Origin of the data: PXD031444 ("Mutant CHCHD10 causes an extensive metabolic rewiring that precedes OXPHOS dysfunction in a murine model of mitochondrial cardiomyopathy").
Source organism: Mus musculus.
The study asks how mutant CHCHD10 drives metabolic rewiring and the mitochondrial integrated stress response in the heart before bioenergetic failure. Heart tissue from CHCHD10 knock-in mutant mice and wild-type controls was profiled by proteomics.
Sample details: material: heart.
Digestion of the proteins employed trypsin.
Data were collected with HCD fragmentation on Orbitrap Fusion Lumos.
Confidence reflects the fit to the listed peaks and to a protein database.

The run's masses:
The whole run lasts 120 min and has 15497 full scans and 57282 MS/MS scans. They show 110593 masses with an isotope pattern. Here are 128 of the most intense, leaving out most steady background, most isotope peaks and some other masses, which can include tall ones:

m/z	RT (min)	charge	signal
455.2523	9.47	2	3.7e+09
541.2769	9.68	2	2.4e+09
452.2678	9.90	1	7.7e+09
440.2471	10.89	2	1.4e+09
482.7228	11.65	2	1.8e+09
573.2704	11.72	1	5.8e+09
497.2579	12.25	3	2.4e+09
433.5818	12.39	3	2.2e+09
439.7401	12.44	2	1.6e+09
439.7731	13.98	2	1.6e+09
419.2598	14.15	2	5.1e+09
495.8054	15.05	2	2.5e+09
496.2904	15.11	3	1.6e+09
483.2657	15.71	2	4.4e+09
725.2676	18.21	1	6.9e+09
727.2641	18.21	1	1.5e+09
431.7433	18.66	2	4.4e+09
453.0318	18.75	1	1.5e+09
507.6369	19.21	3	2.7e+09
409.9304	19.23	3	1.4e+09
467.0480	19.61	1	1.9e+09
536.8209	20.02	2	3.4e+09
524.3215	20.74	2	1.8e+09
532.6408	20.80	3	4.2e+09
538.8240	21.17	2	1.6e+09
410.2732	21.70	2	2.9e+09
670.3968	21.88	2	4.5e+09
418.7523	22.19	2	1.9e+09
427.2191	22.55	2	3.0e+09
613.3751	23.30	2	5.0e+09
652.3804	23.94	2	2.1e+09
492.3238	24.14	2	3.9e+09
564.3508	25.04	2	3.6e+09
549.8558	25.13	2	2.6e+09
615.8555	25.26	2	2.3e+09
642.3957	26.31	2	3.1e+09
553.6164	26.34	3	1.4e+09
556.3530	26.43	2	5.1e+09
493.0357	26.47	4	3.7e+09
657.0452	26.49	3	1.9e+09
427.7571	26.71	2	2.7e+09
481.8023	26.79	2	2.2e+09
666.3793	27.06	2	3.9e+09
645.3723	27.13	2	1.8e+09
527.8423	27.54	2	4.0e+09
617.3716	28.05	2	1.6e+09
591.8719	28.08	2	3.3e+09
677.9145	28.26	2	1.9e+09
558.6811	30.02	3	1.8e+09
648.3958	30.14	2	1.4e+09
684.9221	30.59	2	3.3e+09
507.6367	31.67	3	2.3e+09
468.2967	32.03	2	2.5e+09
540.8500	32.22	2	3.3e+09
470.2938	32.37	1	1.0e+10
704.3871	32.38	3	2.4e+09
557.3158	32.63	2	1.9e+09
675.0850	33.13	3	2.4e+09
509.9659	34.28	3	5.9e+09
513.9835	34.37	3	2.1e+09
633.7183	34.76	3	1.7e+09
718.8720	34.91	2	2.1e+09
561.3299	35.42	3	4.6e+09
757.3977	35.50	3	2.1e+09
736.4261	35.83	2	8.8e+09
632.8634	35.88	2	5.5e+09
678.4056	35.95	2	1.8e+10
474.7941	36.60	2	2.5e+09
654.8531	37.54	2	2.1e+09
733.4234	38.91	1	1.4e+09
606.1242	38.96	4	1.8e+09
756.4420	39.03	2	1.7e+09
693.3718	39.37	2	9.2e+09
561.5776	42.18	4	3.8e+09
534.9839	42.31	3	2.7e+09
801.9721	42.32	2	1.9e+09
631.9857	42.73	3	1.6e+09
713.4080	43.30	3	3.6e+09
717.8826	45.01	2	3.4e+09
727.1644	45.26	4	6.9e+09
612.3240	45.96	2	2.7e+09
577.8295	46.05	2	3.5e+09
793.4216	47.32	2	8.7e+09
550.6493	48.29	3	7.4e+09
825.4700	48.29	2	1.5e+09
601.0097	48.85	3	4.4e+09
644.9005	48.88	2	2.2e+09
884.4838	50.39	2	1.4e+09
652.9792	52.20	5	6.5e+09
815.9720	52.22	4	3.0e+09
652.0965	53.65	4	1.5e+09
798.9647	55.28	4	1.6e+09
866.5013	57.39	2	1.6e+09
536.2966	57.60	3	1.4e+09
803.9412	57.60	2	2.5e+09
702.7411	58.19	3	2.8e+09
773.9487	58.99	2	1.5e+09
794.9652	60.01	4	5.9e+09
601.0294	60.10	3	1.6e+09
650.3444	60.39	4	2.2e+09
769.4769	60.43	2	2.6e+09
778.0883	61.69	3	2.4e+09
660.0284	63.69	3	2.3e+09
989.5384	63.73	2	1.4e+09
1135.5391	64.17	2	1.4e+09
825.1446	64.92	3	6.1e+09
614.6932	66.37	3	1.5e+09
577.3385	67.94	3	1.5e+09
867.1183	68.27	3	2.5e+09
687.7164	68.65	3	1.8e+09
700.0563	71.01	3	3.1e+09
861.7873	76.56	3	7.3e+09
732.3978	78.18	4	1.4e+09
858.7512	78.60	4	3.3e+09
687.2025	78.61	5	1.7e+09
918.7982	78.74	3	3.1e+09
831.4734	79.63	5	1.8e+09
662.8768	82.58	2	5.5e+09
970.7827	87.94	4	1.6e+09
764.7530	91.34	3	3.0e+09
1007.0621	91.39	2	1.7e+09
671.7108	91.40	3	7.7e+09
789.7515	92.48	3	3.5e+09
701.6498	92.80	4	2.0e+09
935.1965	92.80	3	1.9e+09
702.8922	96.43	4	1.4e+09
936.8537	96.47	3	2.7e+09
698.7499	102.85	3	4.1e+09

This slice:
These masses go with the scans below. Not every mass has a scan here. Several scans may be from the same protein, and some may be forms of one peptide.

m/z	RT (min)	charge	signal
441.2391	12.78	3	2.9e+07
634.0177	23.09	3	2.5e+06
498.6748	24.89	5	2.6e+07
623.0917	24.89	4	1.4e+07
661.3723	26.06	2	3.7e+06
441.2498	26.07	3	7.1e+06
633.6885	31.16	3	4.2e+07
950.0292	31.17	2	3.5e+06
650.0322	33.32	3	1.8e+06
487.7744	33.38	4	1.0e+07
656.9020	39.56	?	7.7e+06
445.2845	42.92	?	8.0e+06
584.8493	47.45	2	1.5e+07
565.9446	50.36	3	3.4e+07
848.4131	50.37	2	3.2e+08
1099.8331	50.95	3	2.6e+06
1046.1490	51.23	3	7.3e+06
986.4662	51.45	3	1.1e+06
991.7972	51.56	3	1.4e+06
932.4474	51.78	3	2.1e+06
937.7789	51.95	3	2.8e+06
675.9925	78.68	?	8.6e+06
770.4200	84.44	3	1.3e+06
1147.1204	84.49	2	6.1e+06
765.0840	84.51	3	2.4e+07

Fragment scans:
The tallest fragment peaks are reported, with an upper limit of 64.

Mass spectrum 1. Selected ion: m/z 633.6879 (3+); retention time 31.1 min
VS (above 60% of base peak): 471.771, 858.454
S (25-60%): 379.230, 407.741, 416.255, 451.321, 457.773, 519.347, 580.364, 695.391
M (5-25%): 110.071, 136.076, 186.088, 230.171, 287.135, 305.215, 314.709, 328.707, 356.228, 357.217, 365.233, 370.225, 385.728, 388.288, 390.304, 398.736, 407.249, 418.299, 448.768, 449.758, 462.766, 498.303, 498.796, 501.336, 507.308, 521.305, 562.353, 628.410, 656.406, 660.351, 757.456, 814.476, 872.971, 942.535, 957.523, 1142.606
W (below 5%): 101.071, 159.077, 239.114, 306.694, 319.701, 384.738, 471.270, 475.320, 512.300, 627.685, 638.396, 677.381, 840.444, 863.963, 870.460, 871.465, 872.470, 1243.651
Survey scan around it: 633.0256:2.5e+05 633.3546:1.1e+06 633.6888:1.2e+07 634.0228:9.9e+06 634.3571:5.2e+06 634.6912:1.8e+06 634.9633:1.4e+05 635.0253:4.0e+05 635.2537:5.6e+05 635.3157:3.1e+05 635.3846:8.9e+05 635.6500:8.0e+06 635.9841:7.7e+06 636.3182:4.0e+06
Possible peptides:
1. (tmtpro)-ITHTGQVYDEK(tmtpro) - very strong
From: NADH dehydrogenase [ubiquinone] iron-sulfur protein 6, mitochondrial (Ndufs6, P52503)
Assigned peaks:
* 101.071 = imm Q
* 110.071 = imm H
* 136.076 = imm Y
* 159.077 = internal TG
* 186.088 = internal GQ
* 239.114 = internal TH
* 287.135 = internal TGQ
* 305.215 = intact tag
* 319.701 = b3-H2O^2+
* 328.707 = b3^2+
* 370.225 = b4-H2O^2+
* 379.230 = b4^2+
* 390.304 = a1
* 398.736 = b5-H2O^2+
* 407.741 = b5^2+
* 418.299 = b1
* 451.321 = y1
* 462.766 = b6-H2O^2+
* 471.771 = b6^2+
* 501.336 = b2-H2O
* 512.300 = b7-H2O^2+
* 519.347 = b2
* 521.305 = b7^2+
* 562.353 = y2-H2O
* 580.364 = y2
* 627.685 = p-H2O^3+
* 628.410 = a3
* 638.396 = b3-H2O
* 656.406 = b3
* 660.351 = b9^2+
* 677.381 = y3-H2O
* 695.391 = y3
* 757.456 = b4
* 814.476 = b5
* 840.444 = y4-H2O
* 858.454 = y4
* 942.535 = b6
* 957.523 = y5
* 1142.606 = y7
* 1243.651 = y8

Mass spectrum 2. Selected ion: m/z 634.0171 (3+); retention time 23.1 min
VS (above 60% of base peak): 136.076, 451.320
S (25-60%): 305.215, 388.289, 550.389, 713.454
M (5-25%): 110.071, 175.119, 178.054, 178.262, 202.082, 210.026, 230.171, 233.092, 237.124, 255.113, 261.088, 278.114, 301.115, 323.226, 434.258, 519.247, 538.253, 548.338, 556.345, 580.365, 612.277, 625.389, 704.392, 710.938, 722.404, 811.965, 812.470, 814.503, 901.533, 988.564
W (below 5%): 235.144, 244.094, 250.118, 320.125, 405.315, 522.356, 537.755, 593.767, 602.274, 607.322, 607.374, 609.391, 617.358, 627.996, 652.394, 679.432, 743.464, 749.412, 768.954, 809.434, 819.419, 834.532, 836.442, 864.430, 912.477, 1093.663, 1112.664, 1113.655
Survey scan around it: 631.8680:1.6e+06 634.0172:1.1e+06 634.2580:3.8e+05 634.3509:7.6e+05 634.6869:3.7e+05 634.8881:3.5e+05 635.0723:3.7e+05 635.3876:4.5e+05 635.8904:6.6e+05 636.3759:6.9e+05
Possible peptides:
1. YNSDK(tmtpro)SSTYVK(tmtpro) - very strong
From: Cathepsin D (Ctsd, P18242)
Assigned peaks:
* 136.076 = imm Y
* 202.082 = internal NS
* 250.118 = a2
* 261.088 = b2-NH3
* 278.114 = b2
* 305.215 = intact tag
* 451.320 = y1
* 548.338 = internal DK(tmtpro)
* 550.389 = y2
* 607.374 = internal K(tmtpro)SS
* 710.938 = y7^2+
* 713.454 = y3
* 722.404 = internal SDK(tmtpro)S
* 749.412 = internal NSDK(tmtpro)
* 811.965 = y9^2+
* 812.470 = y9^2+ iso1
* 814.503 = y4
* 901.533 = y5
* 912.477 = b5
* 988.564 = y6

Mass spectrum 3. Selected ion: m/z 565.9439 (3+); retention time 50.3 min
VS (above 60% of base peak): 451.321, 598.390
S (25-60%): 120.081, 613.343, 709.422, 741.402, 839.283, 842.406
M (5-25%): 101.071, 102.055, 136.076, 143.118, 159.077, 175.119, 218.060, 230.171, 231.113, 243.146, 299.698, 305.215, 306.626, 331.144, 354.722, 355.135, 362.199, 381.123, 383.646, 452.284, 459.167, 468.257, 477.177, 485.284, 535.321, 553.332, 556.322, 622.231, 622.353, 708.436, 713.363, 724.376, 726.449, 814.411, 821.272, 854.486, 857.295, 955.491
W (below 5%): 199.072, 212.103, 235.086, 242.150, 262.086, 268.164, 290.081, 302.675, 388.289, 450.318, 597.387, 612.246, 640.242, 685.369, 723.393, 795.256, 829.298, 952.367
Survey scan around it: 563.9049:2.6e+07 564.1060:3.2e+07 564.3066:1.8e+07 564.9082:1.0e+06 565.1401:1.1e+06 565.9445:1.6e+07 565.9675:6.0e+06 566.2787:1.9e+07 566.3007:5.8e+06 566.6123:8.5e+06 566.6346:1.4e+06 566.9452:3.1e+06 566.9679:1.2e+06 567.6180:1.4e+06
Possible peptides:
1. TGTC(cam)GYC(cam)GLQFK(tmtpro) - very strong
From: NADH dehydrogenase [ubiquinone] iron-sulfur protein 6, mitochondrial (Ndufs6, P52503)
Assigned peaks:
* 101.071 = imm Q
* 120.081 = imm F
* 136.076 = imm Y
* 159.077 = b2
* 218.060 = internal C(cam)G
* 242.150 = internal LQ
* 262.086 = internal TC(cam)
* 299.698 = y2^2+
* 305.215 = intact tag
* 331.144 = internal C(cam)GL
* 381.123 = internal C(cam)GY
* 451.321 = y1
* 459.167 = b5-H2O
* 477.177 = b5
* 598.390 = y2
* 612.246 = a6
* 622.231 = b6-H2O
* 640.242 = b6
* 708.436 = y3-H2O
* 709.422 = y3-NH3
* 726.449 = y3
* 829.298 = a8
* 839.283 = b8-H2O
* 857.295 = b8
* 952.367 = b9-H2O

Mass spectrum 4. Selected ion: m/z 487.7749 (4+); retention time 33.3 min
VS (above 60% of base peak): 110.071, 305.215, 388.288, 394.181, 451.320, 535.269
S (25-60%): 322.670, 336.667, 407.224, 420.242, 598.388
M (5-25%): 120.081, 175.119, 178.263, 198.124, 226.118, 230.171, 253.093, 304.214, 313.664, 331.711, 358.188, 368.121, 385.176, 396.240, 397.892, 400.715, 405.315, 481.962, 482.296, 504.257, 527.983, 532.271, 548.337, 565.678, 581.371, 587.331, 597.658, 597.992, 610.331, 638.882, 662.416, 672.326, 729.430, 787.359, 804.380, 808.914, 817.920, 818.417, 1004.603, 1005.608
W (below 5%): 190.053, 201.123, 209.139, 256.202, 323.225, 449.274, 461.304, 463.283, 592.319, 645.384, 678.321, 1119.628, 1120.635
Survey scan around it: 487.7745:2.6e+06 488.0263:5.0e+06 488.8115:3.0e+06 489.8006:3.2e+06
Possible peptides:
1. (tmtpro)-DDHDK(tmtpro)MFK(tmtpro) - very strong
From: Proteasome subunit beta type-2 (Psmb2, Q9R1P3)
Assigned peaks:
* 110.071 = imm H
* 120.081 = imm F
* 253.093 = internal DH
* 305.215 = intact tag
* 336.667 = b3^2+
* 368.121 = internal DHD
* 385.176 = b4-H2O^2+
* 394.181 = b4^2+
* 407.224 = b5^3+
* 420.242 = b1
* 451.320 = y1
* 535.269 = b2
* 548.337 = internal DK(tmtpro)
* 581.371 = y4^2+
* 598.388 = y2
* 610.331 = b5^2+
* 638.882 = y5^2+
* 672.326 = b3
* 729.430 = y3
* 787.359 = b4

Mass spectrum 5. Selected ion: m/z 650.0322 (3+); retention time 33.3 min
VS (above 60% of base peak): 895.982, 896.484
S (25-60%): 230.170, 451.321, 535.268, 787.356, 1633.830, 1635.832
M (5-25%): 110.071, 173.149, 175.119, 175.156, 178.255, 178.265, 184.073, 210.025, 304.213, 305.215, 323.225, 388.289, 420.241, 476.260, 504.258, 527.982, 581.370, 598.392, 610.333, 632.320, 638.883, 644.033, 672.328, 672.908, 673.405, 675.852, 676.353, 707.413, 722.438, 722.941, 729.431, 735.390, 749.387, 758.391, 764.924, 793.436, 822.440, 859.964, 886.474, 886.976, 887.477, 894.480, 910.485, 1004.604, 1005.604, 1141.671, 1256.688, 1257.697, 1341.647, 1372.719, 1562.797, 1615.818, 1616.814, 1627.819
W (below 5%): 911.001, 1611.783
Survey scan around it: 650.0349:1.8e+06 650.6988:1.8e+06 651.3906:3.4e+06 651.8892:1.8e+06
The same neutral mass as scan 4, at another charge and at about the same time. Recurring here: scan 4's b3, b4, b5^2+, y1, y2, y3, y4^2+ and y5^2+.
Possible peptides:
1. (tmtpro)-DDHDK(tmtpro)MFK(tmtpro) - very strong
From: Proteasome subunit beta type-2 (Psmb2, Q9R1P3)
Assigned peaks:
* 110.071 = imm H
* 305.215 = intact tag
* 420.241 = b1
* 451.321 = y1
* 535.268 = b2
* 581.370 = y4^2+
* 598.392 = y2
* 610.333 = b5^2+
* 638.883 = y5^2+
* 644.033 = p-H2O^3+
* 672.328 = b3
* 675.852 = b6^2+
* 676.353 = b6^2+ iso1
* 707.413 = y6^2+
* 729.431 = y3
* 749.387 = b7^2+
* 764.924 = y7^2+
* 787.356 = b4

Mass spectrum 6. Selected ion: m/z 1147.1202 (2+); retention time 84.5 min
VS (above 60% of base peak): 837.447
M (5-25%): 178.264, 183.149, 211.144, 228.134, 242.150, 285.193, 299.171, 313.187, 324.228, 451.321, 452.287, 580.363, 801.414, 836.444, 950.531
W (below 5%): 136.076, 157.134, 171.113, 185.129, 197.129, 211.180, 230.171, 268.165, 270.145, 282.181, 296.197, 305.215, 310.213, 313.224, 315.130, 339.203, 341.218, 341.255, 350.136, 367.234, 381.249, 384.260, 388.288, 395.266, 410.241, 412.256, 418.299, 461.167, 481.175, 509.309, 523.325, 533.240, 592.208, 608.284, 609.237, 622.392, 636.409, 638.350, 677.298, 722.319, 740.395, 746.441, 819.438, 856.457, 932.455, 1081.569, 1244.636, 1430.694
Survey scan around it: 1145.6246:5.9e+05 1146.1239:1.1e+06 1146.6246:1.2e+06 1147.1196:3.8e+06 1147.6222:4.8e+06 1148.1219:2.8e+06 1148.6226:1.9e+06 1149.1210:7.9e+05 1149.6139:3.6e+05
Possible peptides:
1. AIGAVPLIQGEYMIPC(cam)EK(tmtpro) - very strong
From: Cathepsin D (Ctsd, P18242)
Assigned peaks:
* 136.076 = imm Y
* 157.134 = a2
* 171.113 = internal IG
* 183.149 = internal PL-CO
* 185.129 = b2
* 197.129 = internal VP
* 211.144 = internal PL
* 228.134 = internal GAV
* 242.150 = b3
* 268.165 = internal AVP
* 285.193 = a4
* 299.171 = internal IQG
* 305.215 = intact tag
* 310.213 = internal VPL
* 313.187 = b4
* 315.130 = internal QGE
* 324.228 = internal PLI
* 341.218 = internal IGAV
* 350.136 = internal GEY
* 381.249 = internal AVPL
* 384.260 = a5
* 412.256 = b5
* 451.321 = y1
* 452.287 = internal PLIQ
* 481.175 = internal GEYM
* 509.309 = b6
* 580.363 = y2
* 622.392 = b7
* 638.350 = internal PLIQGE
* 740.395 = y3
* 819.438 = y4-H2O
* 837.447 = y4
* 950.531 = y5
* 1081.569 = y6
* 1244.636 = y7
* 1430.694 = y9

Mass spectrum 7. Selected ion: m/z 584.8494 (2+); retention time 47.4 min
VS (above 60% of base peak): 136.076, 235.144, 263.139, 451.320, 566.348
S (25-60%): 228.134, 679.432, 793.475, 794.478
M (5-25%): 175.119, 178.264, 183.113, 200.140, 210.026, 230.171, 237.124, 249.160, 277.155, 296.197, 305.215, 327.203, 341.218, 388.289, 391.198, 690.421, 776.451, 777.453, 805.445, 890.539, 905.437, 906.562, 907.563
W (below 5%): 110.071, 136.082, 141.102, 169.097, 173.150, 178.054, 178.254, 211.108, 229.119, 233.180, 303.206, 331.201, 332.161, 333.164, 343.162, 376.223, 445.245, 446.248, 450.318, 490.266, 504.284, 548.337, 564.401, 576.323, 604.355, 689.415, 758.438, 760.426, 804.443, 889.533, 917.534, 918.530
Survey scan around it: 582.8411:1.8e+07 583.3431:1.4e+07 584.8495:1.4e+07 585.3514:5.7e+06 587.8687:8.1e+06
Possible peptides:
1. VYINLDK(tmtpro) - strong
From: NADH dehydrogenase [ubiquinone] iron-sulfur protein 6, mitochondrial (Ndufs6, P52503)
Assigned peaks:
* 136.076 = imm Y
* 200.140 = internal IN-CO
* 228.134 = internal IN
* 229.119 = internal LD
* 235.144 = a2
* 249.160 = internal YI-CO
* 263.139 = b2
* 277.155 = internal YI
* 305.215 = intact tag
* 341.218 = internal INL
* 343.162 = internal NLD
* 376.223 = b3
* 391.198 = internal YIN
* 451.320 = y1
* 490.266 = b4
* 504.284 = internal YINL
* 548.337 = y2-H2O
* 566.348 = y2
* 679.432 = y3
* 776.451 = y4-NH3
* 793.475 = y4
* 889.533 = y5-NH3
* 906.562 = y5

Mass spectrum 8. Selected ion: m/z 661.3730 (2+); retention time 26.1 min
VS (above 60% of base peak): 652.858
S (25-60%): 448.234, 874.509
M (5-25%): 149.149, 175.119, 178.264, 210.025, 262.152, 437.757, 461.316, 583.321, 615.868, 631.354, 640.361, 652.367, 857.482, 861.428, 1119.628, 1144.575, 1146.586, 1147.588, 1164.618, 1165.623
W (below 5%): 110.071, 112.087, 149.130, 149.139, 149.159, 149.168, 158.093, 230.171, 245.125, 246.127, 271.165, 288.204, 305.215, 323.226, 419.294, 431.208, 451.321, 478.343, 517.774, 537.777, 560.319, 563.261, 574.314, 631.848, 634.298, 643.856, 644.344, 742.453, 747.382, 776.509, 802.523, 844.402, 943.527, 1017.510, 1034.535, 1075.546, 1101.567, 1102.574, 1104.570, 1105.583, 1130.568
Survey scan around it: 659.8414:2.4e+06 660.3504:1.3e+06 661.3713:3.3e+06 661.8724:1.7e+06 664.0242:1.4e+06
Possible peptides:
1. (tmtpro)-RNLADC(cam)LR - very strong
From: Proteasome subunit beta type-2 (Psmb2, Q9R1P3)
Assigned peaks:
* 112.087 = imm R-NH3
* 158.093 = y1-NH3
* 175.119 = y1
* 288.204 = y2
* 305.215 = intact tag
* 437.757 = b5^2+
* 448.234 = y3
* 461.316 = b1
* 517.774 = b6^2+
* 563.261 = y4
* 574.314 = b7^2+
* 634.298 = y5
* 652.367 = p-H2O^2+
* 652.858 = p-NH3^2+
* 742.453 = b4-NH3
* 747.382 = y6
* 844.402 = y7-NH3
* 857.482 = b5-NH3
* 861.428 = y7
* 874.509 = b5
* 1017.510 = b6-NH3
* 1034.535 = b6

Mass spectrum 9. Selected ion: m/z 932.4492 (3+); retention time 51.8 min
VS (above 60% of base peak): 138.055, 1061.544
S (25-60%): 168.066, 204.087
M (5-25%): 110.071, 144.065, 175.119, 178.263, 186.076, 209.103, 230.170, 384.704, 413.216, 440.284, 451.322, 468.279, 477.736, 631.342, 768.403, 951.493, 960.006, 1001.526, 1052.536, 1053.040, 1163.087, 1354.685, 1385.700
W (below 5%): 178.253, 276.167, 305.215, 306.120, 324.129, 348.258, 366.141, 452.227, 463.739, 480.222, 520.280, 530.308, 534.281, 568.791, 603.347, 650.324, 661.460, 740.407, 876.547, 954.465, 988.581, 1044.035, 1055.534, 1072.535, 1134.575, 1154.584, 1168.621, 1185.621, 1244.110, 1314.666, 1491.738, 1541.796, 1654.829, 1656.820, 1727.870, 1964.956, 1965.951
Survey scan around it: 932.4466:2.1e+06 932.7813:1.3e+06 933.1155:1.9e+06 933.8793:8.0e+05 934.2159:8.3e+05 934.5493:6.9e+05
Possible peptides:
1. (tmtpro)-YYHGELSYLN(HexNAc2Hex2Fuc1)VTR - strong
From: Cathepsin D (Ctsd, P18242)
Assigned peaks:
* 110.071 = imm H
* 138.055 = HexNAc fragment
* 144.065 = HexNAc fragment
* 168.066 = HexNAc-2H2O
* 175.119 = y1
* 186.076 = HexNAc-H2O
* 204.087 = HexNAc
* 276.167 = y2
* 305.215 = intact tag
* 306.120 = internal HGE-H2O
* 324.129 = internal HGE
* 366.141 = HexHexNAc
* 384.704 = b3^2+
* 413.216 = b4^2+
* 440.284 = a1
* 468.279 = b1
* 477.736 = b5^2+
* 534.281 = b6^2+
* 568.791 = b7-H2O^2+
* 603.347 = a2
* 631.342 = b2
* 650.324 = b8-H2O^2+
* 740.407 = a3
* 768.403 = b3
* 954.465 = b5
* 960.006 = Y0^2+
* 1061.544 = Y1^2+
* 1134.575 = y10-NH3
* 1154.584 = b7
* 1163.087 = Y2^2+
* 1244.110 = Y3^2+
* 1727.870 = b12-NH3

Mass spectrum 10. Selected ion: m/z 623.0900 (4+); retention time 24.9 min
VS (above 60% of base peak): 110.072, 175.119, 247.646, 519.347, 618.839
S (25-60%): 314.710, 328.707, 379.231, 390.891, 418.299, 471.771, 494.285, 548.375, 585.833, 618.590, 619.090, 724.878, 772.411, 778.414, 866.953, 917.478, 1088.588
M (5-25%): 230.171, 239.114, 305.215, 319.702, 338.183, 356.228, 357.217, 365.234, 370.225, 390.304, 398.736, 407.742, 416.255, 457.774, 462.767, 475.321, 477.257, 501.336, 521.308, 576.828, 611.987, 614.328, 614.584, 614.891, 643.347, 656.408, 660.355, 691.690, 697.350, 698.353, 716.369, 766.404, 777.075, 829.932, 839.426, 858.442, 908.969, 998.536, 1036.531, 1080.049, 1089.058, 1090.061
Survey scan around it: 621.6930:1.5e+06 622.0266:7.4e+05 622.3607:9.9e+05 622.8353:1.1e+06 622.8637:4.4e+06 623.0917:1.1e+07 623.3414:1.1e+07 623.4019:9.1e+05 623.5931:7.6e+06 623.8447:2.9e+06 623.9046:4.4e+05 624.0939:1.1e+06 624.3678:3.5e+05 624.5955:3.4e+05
Relative to scan 1, this peptide measures about 590.29 Da heavier. The peaks in common include that scan's b2, b3, b3^2+, b4^2+, b5^2+, b6^2+, b7^2+ and b9^2+.
Possible peptides:
1. (tmtpro)-ITHTGQVYDEK(tmtpro)DYRR - very strong
From: NADH dehydrogenase [ubiquinone] iron-sulfur protein 6, mitochondrial (Ndufs6, P52503)
Assigned peaks:
* 110.072 = imm H
* 175.119 = y1
* 239.114 = internal TH
* 247.646 = y3^2+
* 305.215 = intact tag
* 319.702 = b3-H2O^2+
* 328.707 = b3^2+
* 370.225 = b4-H2O^2+
* 379.231 = b4^2+
* 390.304 = a1
* 390.891 = y6^3+
* 398.736 = b5-H2O^2+
* 407.742 = b5^2+
* 418.299 = b1
* 462.767 = b6-H2O^2+
* 471.771 = b6^2+
* 477.257 = y3-NH3
* 494.285 = y3
* 501.336 = b2-H2O
* 519.347 = b2
* 521.308 = b7^2+
* 576.828 = y6-H2O^2+
* 585.833 = y6^2+
* 611.987 = y12^3+
* 618.590 = p-H2O^4+
* 618.839 = p-NH3^4+
* 619.090 = p-NH3^4+ iso1
* 643.347 = y7^2+
* 656.408 = b3
* 660.355 = b9^2+
* 724.878 = b10^2+
* 772.411 = b14^3+
* 829.932 = y10-NH3^2+
* 858.442 = y11-NH3^2+
* 866.953 = y11^2+
* 908.969 = y12-NH3^2+
* 917.478 = y12^2+
* 998.536 = b12^2+
* 1036.531 = y14^2+

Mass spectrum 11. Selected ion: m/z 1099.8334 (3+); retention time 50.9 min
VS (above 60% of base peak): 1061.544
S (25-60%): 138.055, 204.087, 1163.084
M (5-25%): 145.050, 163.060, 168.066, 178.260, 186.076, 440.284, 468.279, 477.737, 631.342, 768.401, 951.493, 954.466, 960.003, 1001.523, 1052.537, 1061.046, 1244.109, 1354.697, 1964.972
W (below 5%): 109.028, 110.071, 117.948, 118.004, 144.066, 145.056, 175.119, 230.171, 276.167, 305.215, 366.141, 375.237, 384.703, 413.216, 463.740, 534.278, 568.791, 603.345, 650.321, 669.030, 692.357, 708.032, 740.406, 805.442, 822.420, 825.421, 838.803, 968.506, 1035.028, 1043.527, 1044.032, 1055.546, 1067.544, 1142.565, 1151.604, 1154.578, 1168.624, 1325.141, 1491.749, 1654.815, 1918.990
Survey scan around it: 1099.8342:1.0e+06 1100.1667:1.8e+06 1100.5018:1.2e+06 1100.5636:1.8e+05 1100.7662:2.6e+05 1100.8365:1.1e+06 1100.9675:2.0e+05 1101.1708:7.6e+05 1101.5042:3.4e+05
Possible peptides:
1. (tmtpro)-YYHGELSYLN(HexNAc2Hex6)VTR - strong
From: Cathepsin D (Ctsd, P18242)
Assigned peaks:
* 110.071 = imm H
* 138.055 = HexNAc fragment
* 144.066 = HexNAc fragment
* 168.066 = HexNAc-2H2O
* 175.119 = y1
* 186.076 = HexNAc-H2O
* 204.087 = HexNAc
* 276.167 = y2
* 305.215 = intact tag
* 366.141 = HexHexNAc
* 375.237 = y3
* 384.703 = b3^2+
* 413.216 = b4^2+
* 440.284 = a1
* 468.279 = b1
* 477.737 = b5^2+
* 534.278 = b6^2+
* 568.791 = b7-H2O^2+
* 603.345 = a2
* 631.342 = b2
* 650.321 = b8-H2O^2+
* 708.032 = Y1^3+
* 740.406 = a3
* 768.401 = b3
* 822.420 = b11^2+
* 825.421 = b4
* 954.466 = b5
* 960.003 = Y0^2+
* 1061.544 = Y1^2+
* 1067.544 = b6
* 1151.604 = y10
* 1154.578 = b7
* 1163.084 = Y2^2+
* 1244.109 = Y3^2+
* 1325.141 = Y4^2+
* 1918.990 = Y0

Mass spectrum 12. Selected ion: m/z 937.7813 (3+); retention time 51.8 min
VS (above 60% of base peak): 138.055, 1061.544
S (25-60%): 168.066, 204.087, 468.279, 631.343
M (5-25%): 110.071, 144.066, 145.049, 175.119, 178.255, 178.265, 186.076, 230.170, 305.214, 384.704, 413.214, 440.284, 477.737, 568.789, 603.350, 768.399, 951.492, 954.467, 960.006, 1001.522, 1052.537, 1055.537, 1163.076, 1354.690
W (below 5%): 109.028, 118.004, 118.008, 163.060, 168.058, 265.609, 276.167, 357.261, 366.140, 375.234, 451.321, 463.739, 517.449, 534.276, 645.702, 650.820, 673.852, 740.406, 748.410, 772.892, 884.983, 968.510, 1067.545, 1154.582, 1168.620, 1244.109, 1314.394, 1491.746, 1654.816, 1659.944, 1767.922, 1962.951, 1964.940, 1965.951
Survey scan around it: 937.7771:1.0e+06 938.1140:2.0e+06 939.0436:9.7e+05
Possible peptides:
1. (tmtpro)-YYHGELSYLN(HexNAc2Hex3)VTR - strong
From: Cathepsin D (Ctsd, P18242)
Assigned peaks:
* 110.071 = imm H
* 138.055 = HexNAc fragment
* 144.066 = HexNAc fragment
* 168.066 = HexNAc-2H2O
* 175.119 = y1
* 186.076 = HexNAc-H2O
* 204.087 = HexNAc
* 276.167 = y2
* 305.214 = intact tag
* 366.140 = HexHexNAc
* 375.234 = y3
* 384.704 = b3^2+
* 413.214 = b4^2+
* 440.284 = a1
* 468.279 = b1
* 477.737 = b5^2+
* 534.276 = b6^2+
* 568.789 = b7-H2O^2+
* 603.350 = a2
* 631.343 = b2
* 740.406 = a3
* 768.399 = b3
* 772.892 = b10^2+
* 954.467 = b5
* 960.006 = Y0^2+
* 1061.544 = Y1^2+
* 1067.545 = b6
* 1154.582 = b7
* 1163.076 = Y2^2+
* 1244.109 = Y3^2+

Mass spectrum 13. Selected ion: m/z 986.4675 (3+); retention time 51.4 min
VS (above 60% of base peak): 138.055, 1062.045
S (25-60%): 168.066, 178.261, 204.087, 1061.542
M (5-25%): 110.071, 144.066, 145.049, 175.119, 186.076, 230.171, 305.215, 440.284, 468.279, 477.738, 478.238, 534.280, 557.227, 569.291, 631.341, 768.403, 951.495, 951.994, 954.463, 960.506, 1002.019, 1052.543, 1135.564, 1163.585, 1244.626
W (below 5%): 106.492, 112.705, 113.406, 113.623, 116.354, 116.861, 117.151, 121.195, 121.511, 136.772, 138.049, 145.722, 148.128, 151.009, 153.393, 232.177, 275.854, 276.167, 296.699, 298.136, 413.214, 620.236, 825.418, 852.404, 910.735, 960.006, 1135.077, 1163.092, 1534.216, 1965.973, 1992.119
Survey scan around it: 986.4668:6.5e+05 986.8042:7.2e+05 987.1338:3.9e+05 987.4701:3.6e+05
Possible peptides:
1. (tmtpro)-YYHGELSYLNVTR plus an N-glycan near 1038 Da; its composition is open - strong
From: Cathepsin D (Ctsd, P18242)
Assigned peaks:
* 110.071 = imm H
* 138.055 = HexNAc fragment
* 144.066 = HexNAc fragment
* 168.066 = HexNAc-2H2O
* 175.119 = y1
* 186.076 = HexNAc-H2O
* 204.087 = HexNAc
* 276.167 = y2
* 305.215 = intact tag
* 413.214 = b4^2+
* 440.284 = a1
* 468.279 = b1
* 477.738 = b5^2+
* 534.280 = b6^2+
* 631.341 = b2
* 768.403 = b3
* 825.418 = b4
* 954.463 = b5
* 960.006 = Y0^2+
* 1061.542 = Y1^2+
* 1062.045 = Y1^2+ iso1
* 1163.092 = Y2^2+
* 1163.585 = Y2^2+ iso1

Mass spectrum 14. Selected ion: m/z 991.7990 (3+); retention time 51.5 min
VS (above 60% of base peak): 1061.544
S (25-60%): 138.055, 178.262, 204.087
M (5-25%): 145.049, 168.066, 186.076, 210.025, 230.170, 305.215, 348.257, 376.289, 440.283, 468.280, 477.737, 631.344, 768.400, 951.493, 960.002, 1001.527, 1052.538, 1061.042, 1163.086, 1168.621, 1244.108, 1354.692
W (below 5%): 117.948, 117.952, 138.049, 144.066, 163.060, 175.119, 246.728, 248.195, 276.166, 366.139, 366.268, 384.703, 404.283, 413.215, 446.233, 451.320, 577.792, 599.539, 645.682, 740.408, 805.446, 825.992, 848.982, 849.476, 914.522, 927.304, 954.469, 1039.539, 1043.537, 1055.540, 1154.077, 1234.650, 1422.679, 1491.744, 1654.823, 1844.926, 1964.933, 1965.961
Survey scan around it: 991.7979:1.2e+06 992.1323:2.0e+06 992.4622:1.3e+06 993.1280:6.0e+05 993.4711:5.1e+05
Possible peptides:
1. (tmtpro)-YYHGELSYLN(HexNAc2Hex4)VTR - strong
From: Cathepsin D (Ctsd, P18242)
Assigned peaks:
* 138.055 = HexNAc fragment
* 144.066 = HexNAc fragment
* 168.066 = HexNAc-2H2O
* 175.119 = y1
* 186.076 = HexNAc-H2O
* 204.087 = HexNAc
* 276.166 = y2
* 305.215 = intact tag
* 366.139 = HexHexNAc
* 384.703 = b3^2+
* 413.215 = b4^2+
* 440.283 = a1
* 468.280 = b1
* 477.737 = b5^2+
* 577.792 = b7^2+
* 631.344 = b2
* 740.408 = a3
* 768.400 = b3
* 954.469 = b5
* 960.002 = Y0^2+
* 1061.544 = Y1^2+
* 1163.086 = Y2^2+
* 1244.108 = Y3^2+

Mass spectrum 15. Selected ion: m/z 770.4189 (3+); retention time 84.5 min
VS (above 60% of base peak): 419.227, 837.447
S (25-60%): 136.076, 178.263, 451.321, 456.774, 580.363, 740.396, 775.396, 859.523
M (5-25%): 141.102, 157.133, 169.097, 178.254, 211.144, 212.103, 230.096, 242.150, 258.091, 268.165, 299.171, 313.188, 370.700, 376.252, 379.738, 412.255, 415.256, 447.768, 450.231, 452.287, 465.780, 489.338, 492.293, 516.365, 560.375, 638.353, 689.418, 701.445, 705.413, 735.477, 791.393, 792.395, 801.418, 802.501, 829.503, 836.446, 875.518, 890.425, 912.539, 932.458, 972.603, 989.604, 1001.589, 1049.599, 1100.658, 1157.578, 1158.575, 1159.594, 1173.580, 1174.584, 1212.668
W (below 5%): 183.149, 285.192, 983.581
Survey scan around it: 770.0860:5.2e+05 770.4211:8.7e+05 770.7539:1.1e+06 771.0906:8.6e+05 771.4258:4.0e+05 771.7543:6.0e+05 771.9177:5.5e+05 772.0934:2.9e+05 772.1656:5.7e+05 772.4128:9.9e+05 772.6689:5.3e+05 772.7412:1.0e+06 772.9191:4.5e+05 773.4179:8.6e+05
Against scan 6, the neutral mass is about 16.01 Da heavier. Shared peaks include that scan's b3, b4, b5, y1, y2, y3 and y4.
Possible peptides:
1. AIGAVPLIQGEYM(ox)IPC(cam)EK(tmtpro) - strong
From: Cathepsin D (Ctsd, P18242)
Assigned peaks:
* 136.076 = imm Y
* 157.133 = a2
* 242.150 = b3
* 268.165 = internal AVP
* 285.192 = a4
* 299.171 = internal IQG
* 313.188 = b4
* 370.700 = y3^2+
* 412.255 = b5
* 419.227 = y4^2+
* 451.321 = y1
* 452.287 = internal PLIQ
* 580.363 = y2
* 638.353 = internal PLIQGE
* 735.477 = b8
* 740.396 = y3
* 837.447 = y4
* 1049.599 = b11
* 1212.668 = b12

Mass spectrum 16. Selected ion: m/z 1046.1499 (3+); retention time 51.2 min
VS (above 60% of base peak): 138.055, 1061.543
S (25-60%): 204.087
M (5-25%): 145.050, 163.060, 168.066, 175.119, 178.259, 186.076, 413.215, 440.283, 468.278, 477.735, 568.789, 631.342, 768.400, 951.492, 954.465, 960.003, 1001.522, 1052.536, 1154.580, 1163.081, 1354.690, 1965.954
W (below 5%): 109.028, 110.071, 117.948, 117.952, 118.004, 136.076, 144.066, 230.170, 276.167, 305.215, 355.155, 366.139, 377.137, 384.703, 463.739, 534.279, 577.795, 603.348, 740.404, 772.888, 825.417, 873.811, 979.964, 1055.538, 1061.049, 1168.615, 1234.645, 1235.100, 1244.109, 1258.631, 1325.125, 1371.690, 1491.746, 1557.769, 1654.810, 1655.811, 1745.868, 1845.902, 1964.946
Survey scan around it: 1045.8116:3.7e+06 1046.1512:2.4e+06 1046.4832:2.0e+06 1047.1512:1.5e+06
Possible peptides:
1. (tmtpro)-YYHGELSYLN(HexNAc2Hex5)VTR picked at isotope +1 - strong
From: Cathepsin D (Ctsd, P18242)
Assigned peaks:
* 110.071 = imm H
* 136.076 = imm Y
* 138.055 = HexNAc fragment
* 144.066 = HexNAc fragment
* 168.066 = HexNAc-2H2O
* 175.119 = y1
* 186.076 = HexNAc-H2O
* 204.087 = HexNAc
* 276.167 = y2
* 305.215 = intact tag
* 366.139 = HexHexNAc
* 384.703 = b3^2+
* 413.215 = b4^2+
* 440.283 = a1
* 468.278 = b1
* 477.735 = b5^2+
* 534.279 = b6^2+
* 568.789 = b7-H2O^2+
* 577.795 = b7^2+
* 603.348 = a2
* 631.342 = b2
* 740.404 = a3
* 768.400 = b3
* 772.888 = b10^2+
* 825.417 = b4
* 954.465 = b5
* 960.003 = Y0^2+
* 1061.543 = Y1^2+
* 1154.580 = b7
* 1163.081 = Y2^2+
* 1244.109 = Y3^2+
* 1325.125 = Y4^2+

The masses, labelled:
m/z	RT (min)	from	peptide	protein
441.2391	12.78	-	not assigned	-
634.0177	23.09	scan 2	YNSDK(tmtpro)SSTYVK(tmtpro)	Ctsd
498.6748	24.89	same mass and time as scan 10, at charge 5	(tmtpro)-ITHTGQVYDEK(tmtpro)DYRR	Ndufs6
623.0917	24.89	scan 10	(tmtpro)-ITHTGQVYDEK(tmtpro)DYRR	Ndufs6
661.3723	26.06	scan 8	(tmtpro)-RNLADC(cam)LR	Psmb2
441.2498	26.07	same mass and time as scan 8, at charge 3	(tmtpro)-RNLADC(cam)LR	Psmb2
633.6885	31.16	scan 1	(tmtpro)-ITHTGQVYDEK(tmtpro)	Ndufs6
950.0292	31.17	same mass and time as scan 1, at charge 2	(tmtpro)-ITHTGQVYDEK(tmtpro)	Ndufs6
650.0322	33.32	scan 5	(tmtpro)-DDHDK(tmtpro)MFK(tmtpro)	Psmb2
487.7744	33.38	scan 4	(tmtpro)-DDHDK(tmtpro)MFK(tmtpro)	Psmb2
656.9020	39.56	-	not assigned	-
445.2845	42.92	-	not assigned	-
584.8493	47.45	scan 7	VYINLDK(tmtpro)	Ndufs6
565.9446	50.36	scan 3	TGTC(cam)GYC(cam)GLQFK(tmtpro)	Ndufs6
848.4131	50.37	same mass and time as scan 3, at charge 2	TGTC(cam)GYC(cam)GLQFK(tmtpro)	Ndufs6
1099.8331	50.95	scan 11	(tmtpro)-YYHGELSYLN(HexNAc2Hex6)VTR	Ctsd
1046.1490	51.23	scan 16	(tmtpro)-YYHGELSYLN(HexNAc2Hex5)VTR picked at isotope +1	Ctsd
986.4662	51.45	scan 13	(tmtpro)-YYHGELSYLNVTR plus an N-glycan near 1038 Da; its composition is open	Ctsd
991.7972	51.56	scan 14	(tmtpro)-YYHGELSYLN(HexNAc2Hex4)VTR	Ctsd
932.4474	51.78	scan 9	(tmtpro)-YYHGELSYLN(HexNAc2Hex2Fuc1)VTR	Ctsd
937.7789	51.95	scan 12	(tmtpro)-YYHGELSYLN(HexNAc2Hex3)VTR	Ctsd
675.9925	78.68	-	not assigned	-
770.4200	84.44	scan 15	AIGAVPLIQGEYM(ox)IPC(cam)EK(tmtpro)	Ctsd
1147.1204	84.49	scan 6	AIGAVPLIQGEYMIPC(cam)EK(tmtpro)	Ctsd
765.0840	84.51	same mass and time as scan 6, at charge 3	AIGAVPLIQGEYMIPC(cam)EK(tmtpro)	Ctsd

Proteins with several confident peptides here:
- Scans 1, 3, 7 and 10: 4 peptides of NADH dehydrogenase [ubiquinone] iron-sulfur protein 6, mitochondrial (Ndufs6, P52503). These scans cover residues 31-45, 91-97 and 101-112 of its 116 residues.
- Scans 2, 6, 9, 11, 12, 13, 14, 15 and 16: 3 peptides of Cathepsin D (Ctsd, P18242). These scans cover residues 123-133, 252-264 and 312-329 of its 410 residues.
- Scans 4, 5 and 8: 2 peptides of Proteasome subunit beta type-2 (Psmb2, Q9R1P3). These scans cover residues 30-37 and 86-93 of its 201 residues.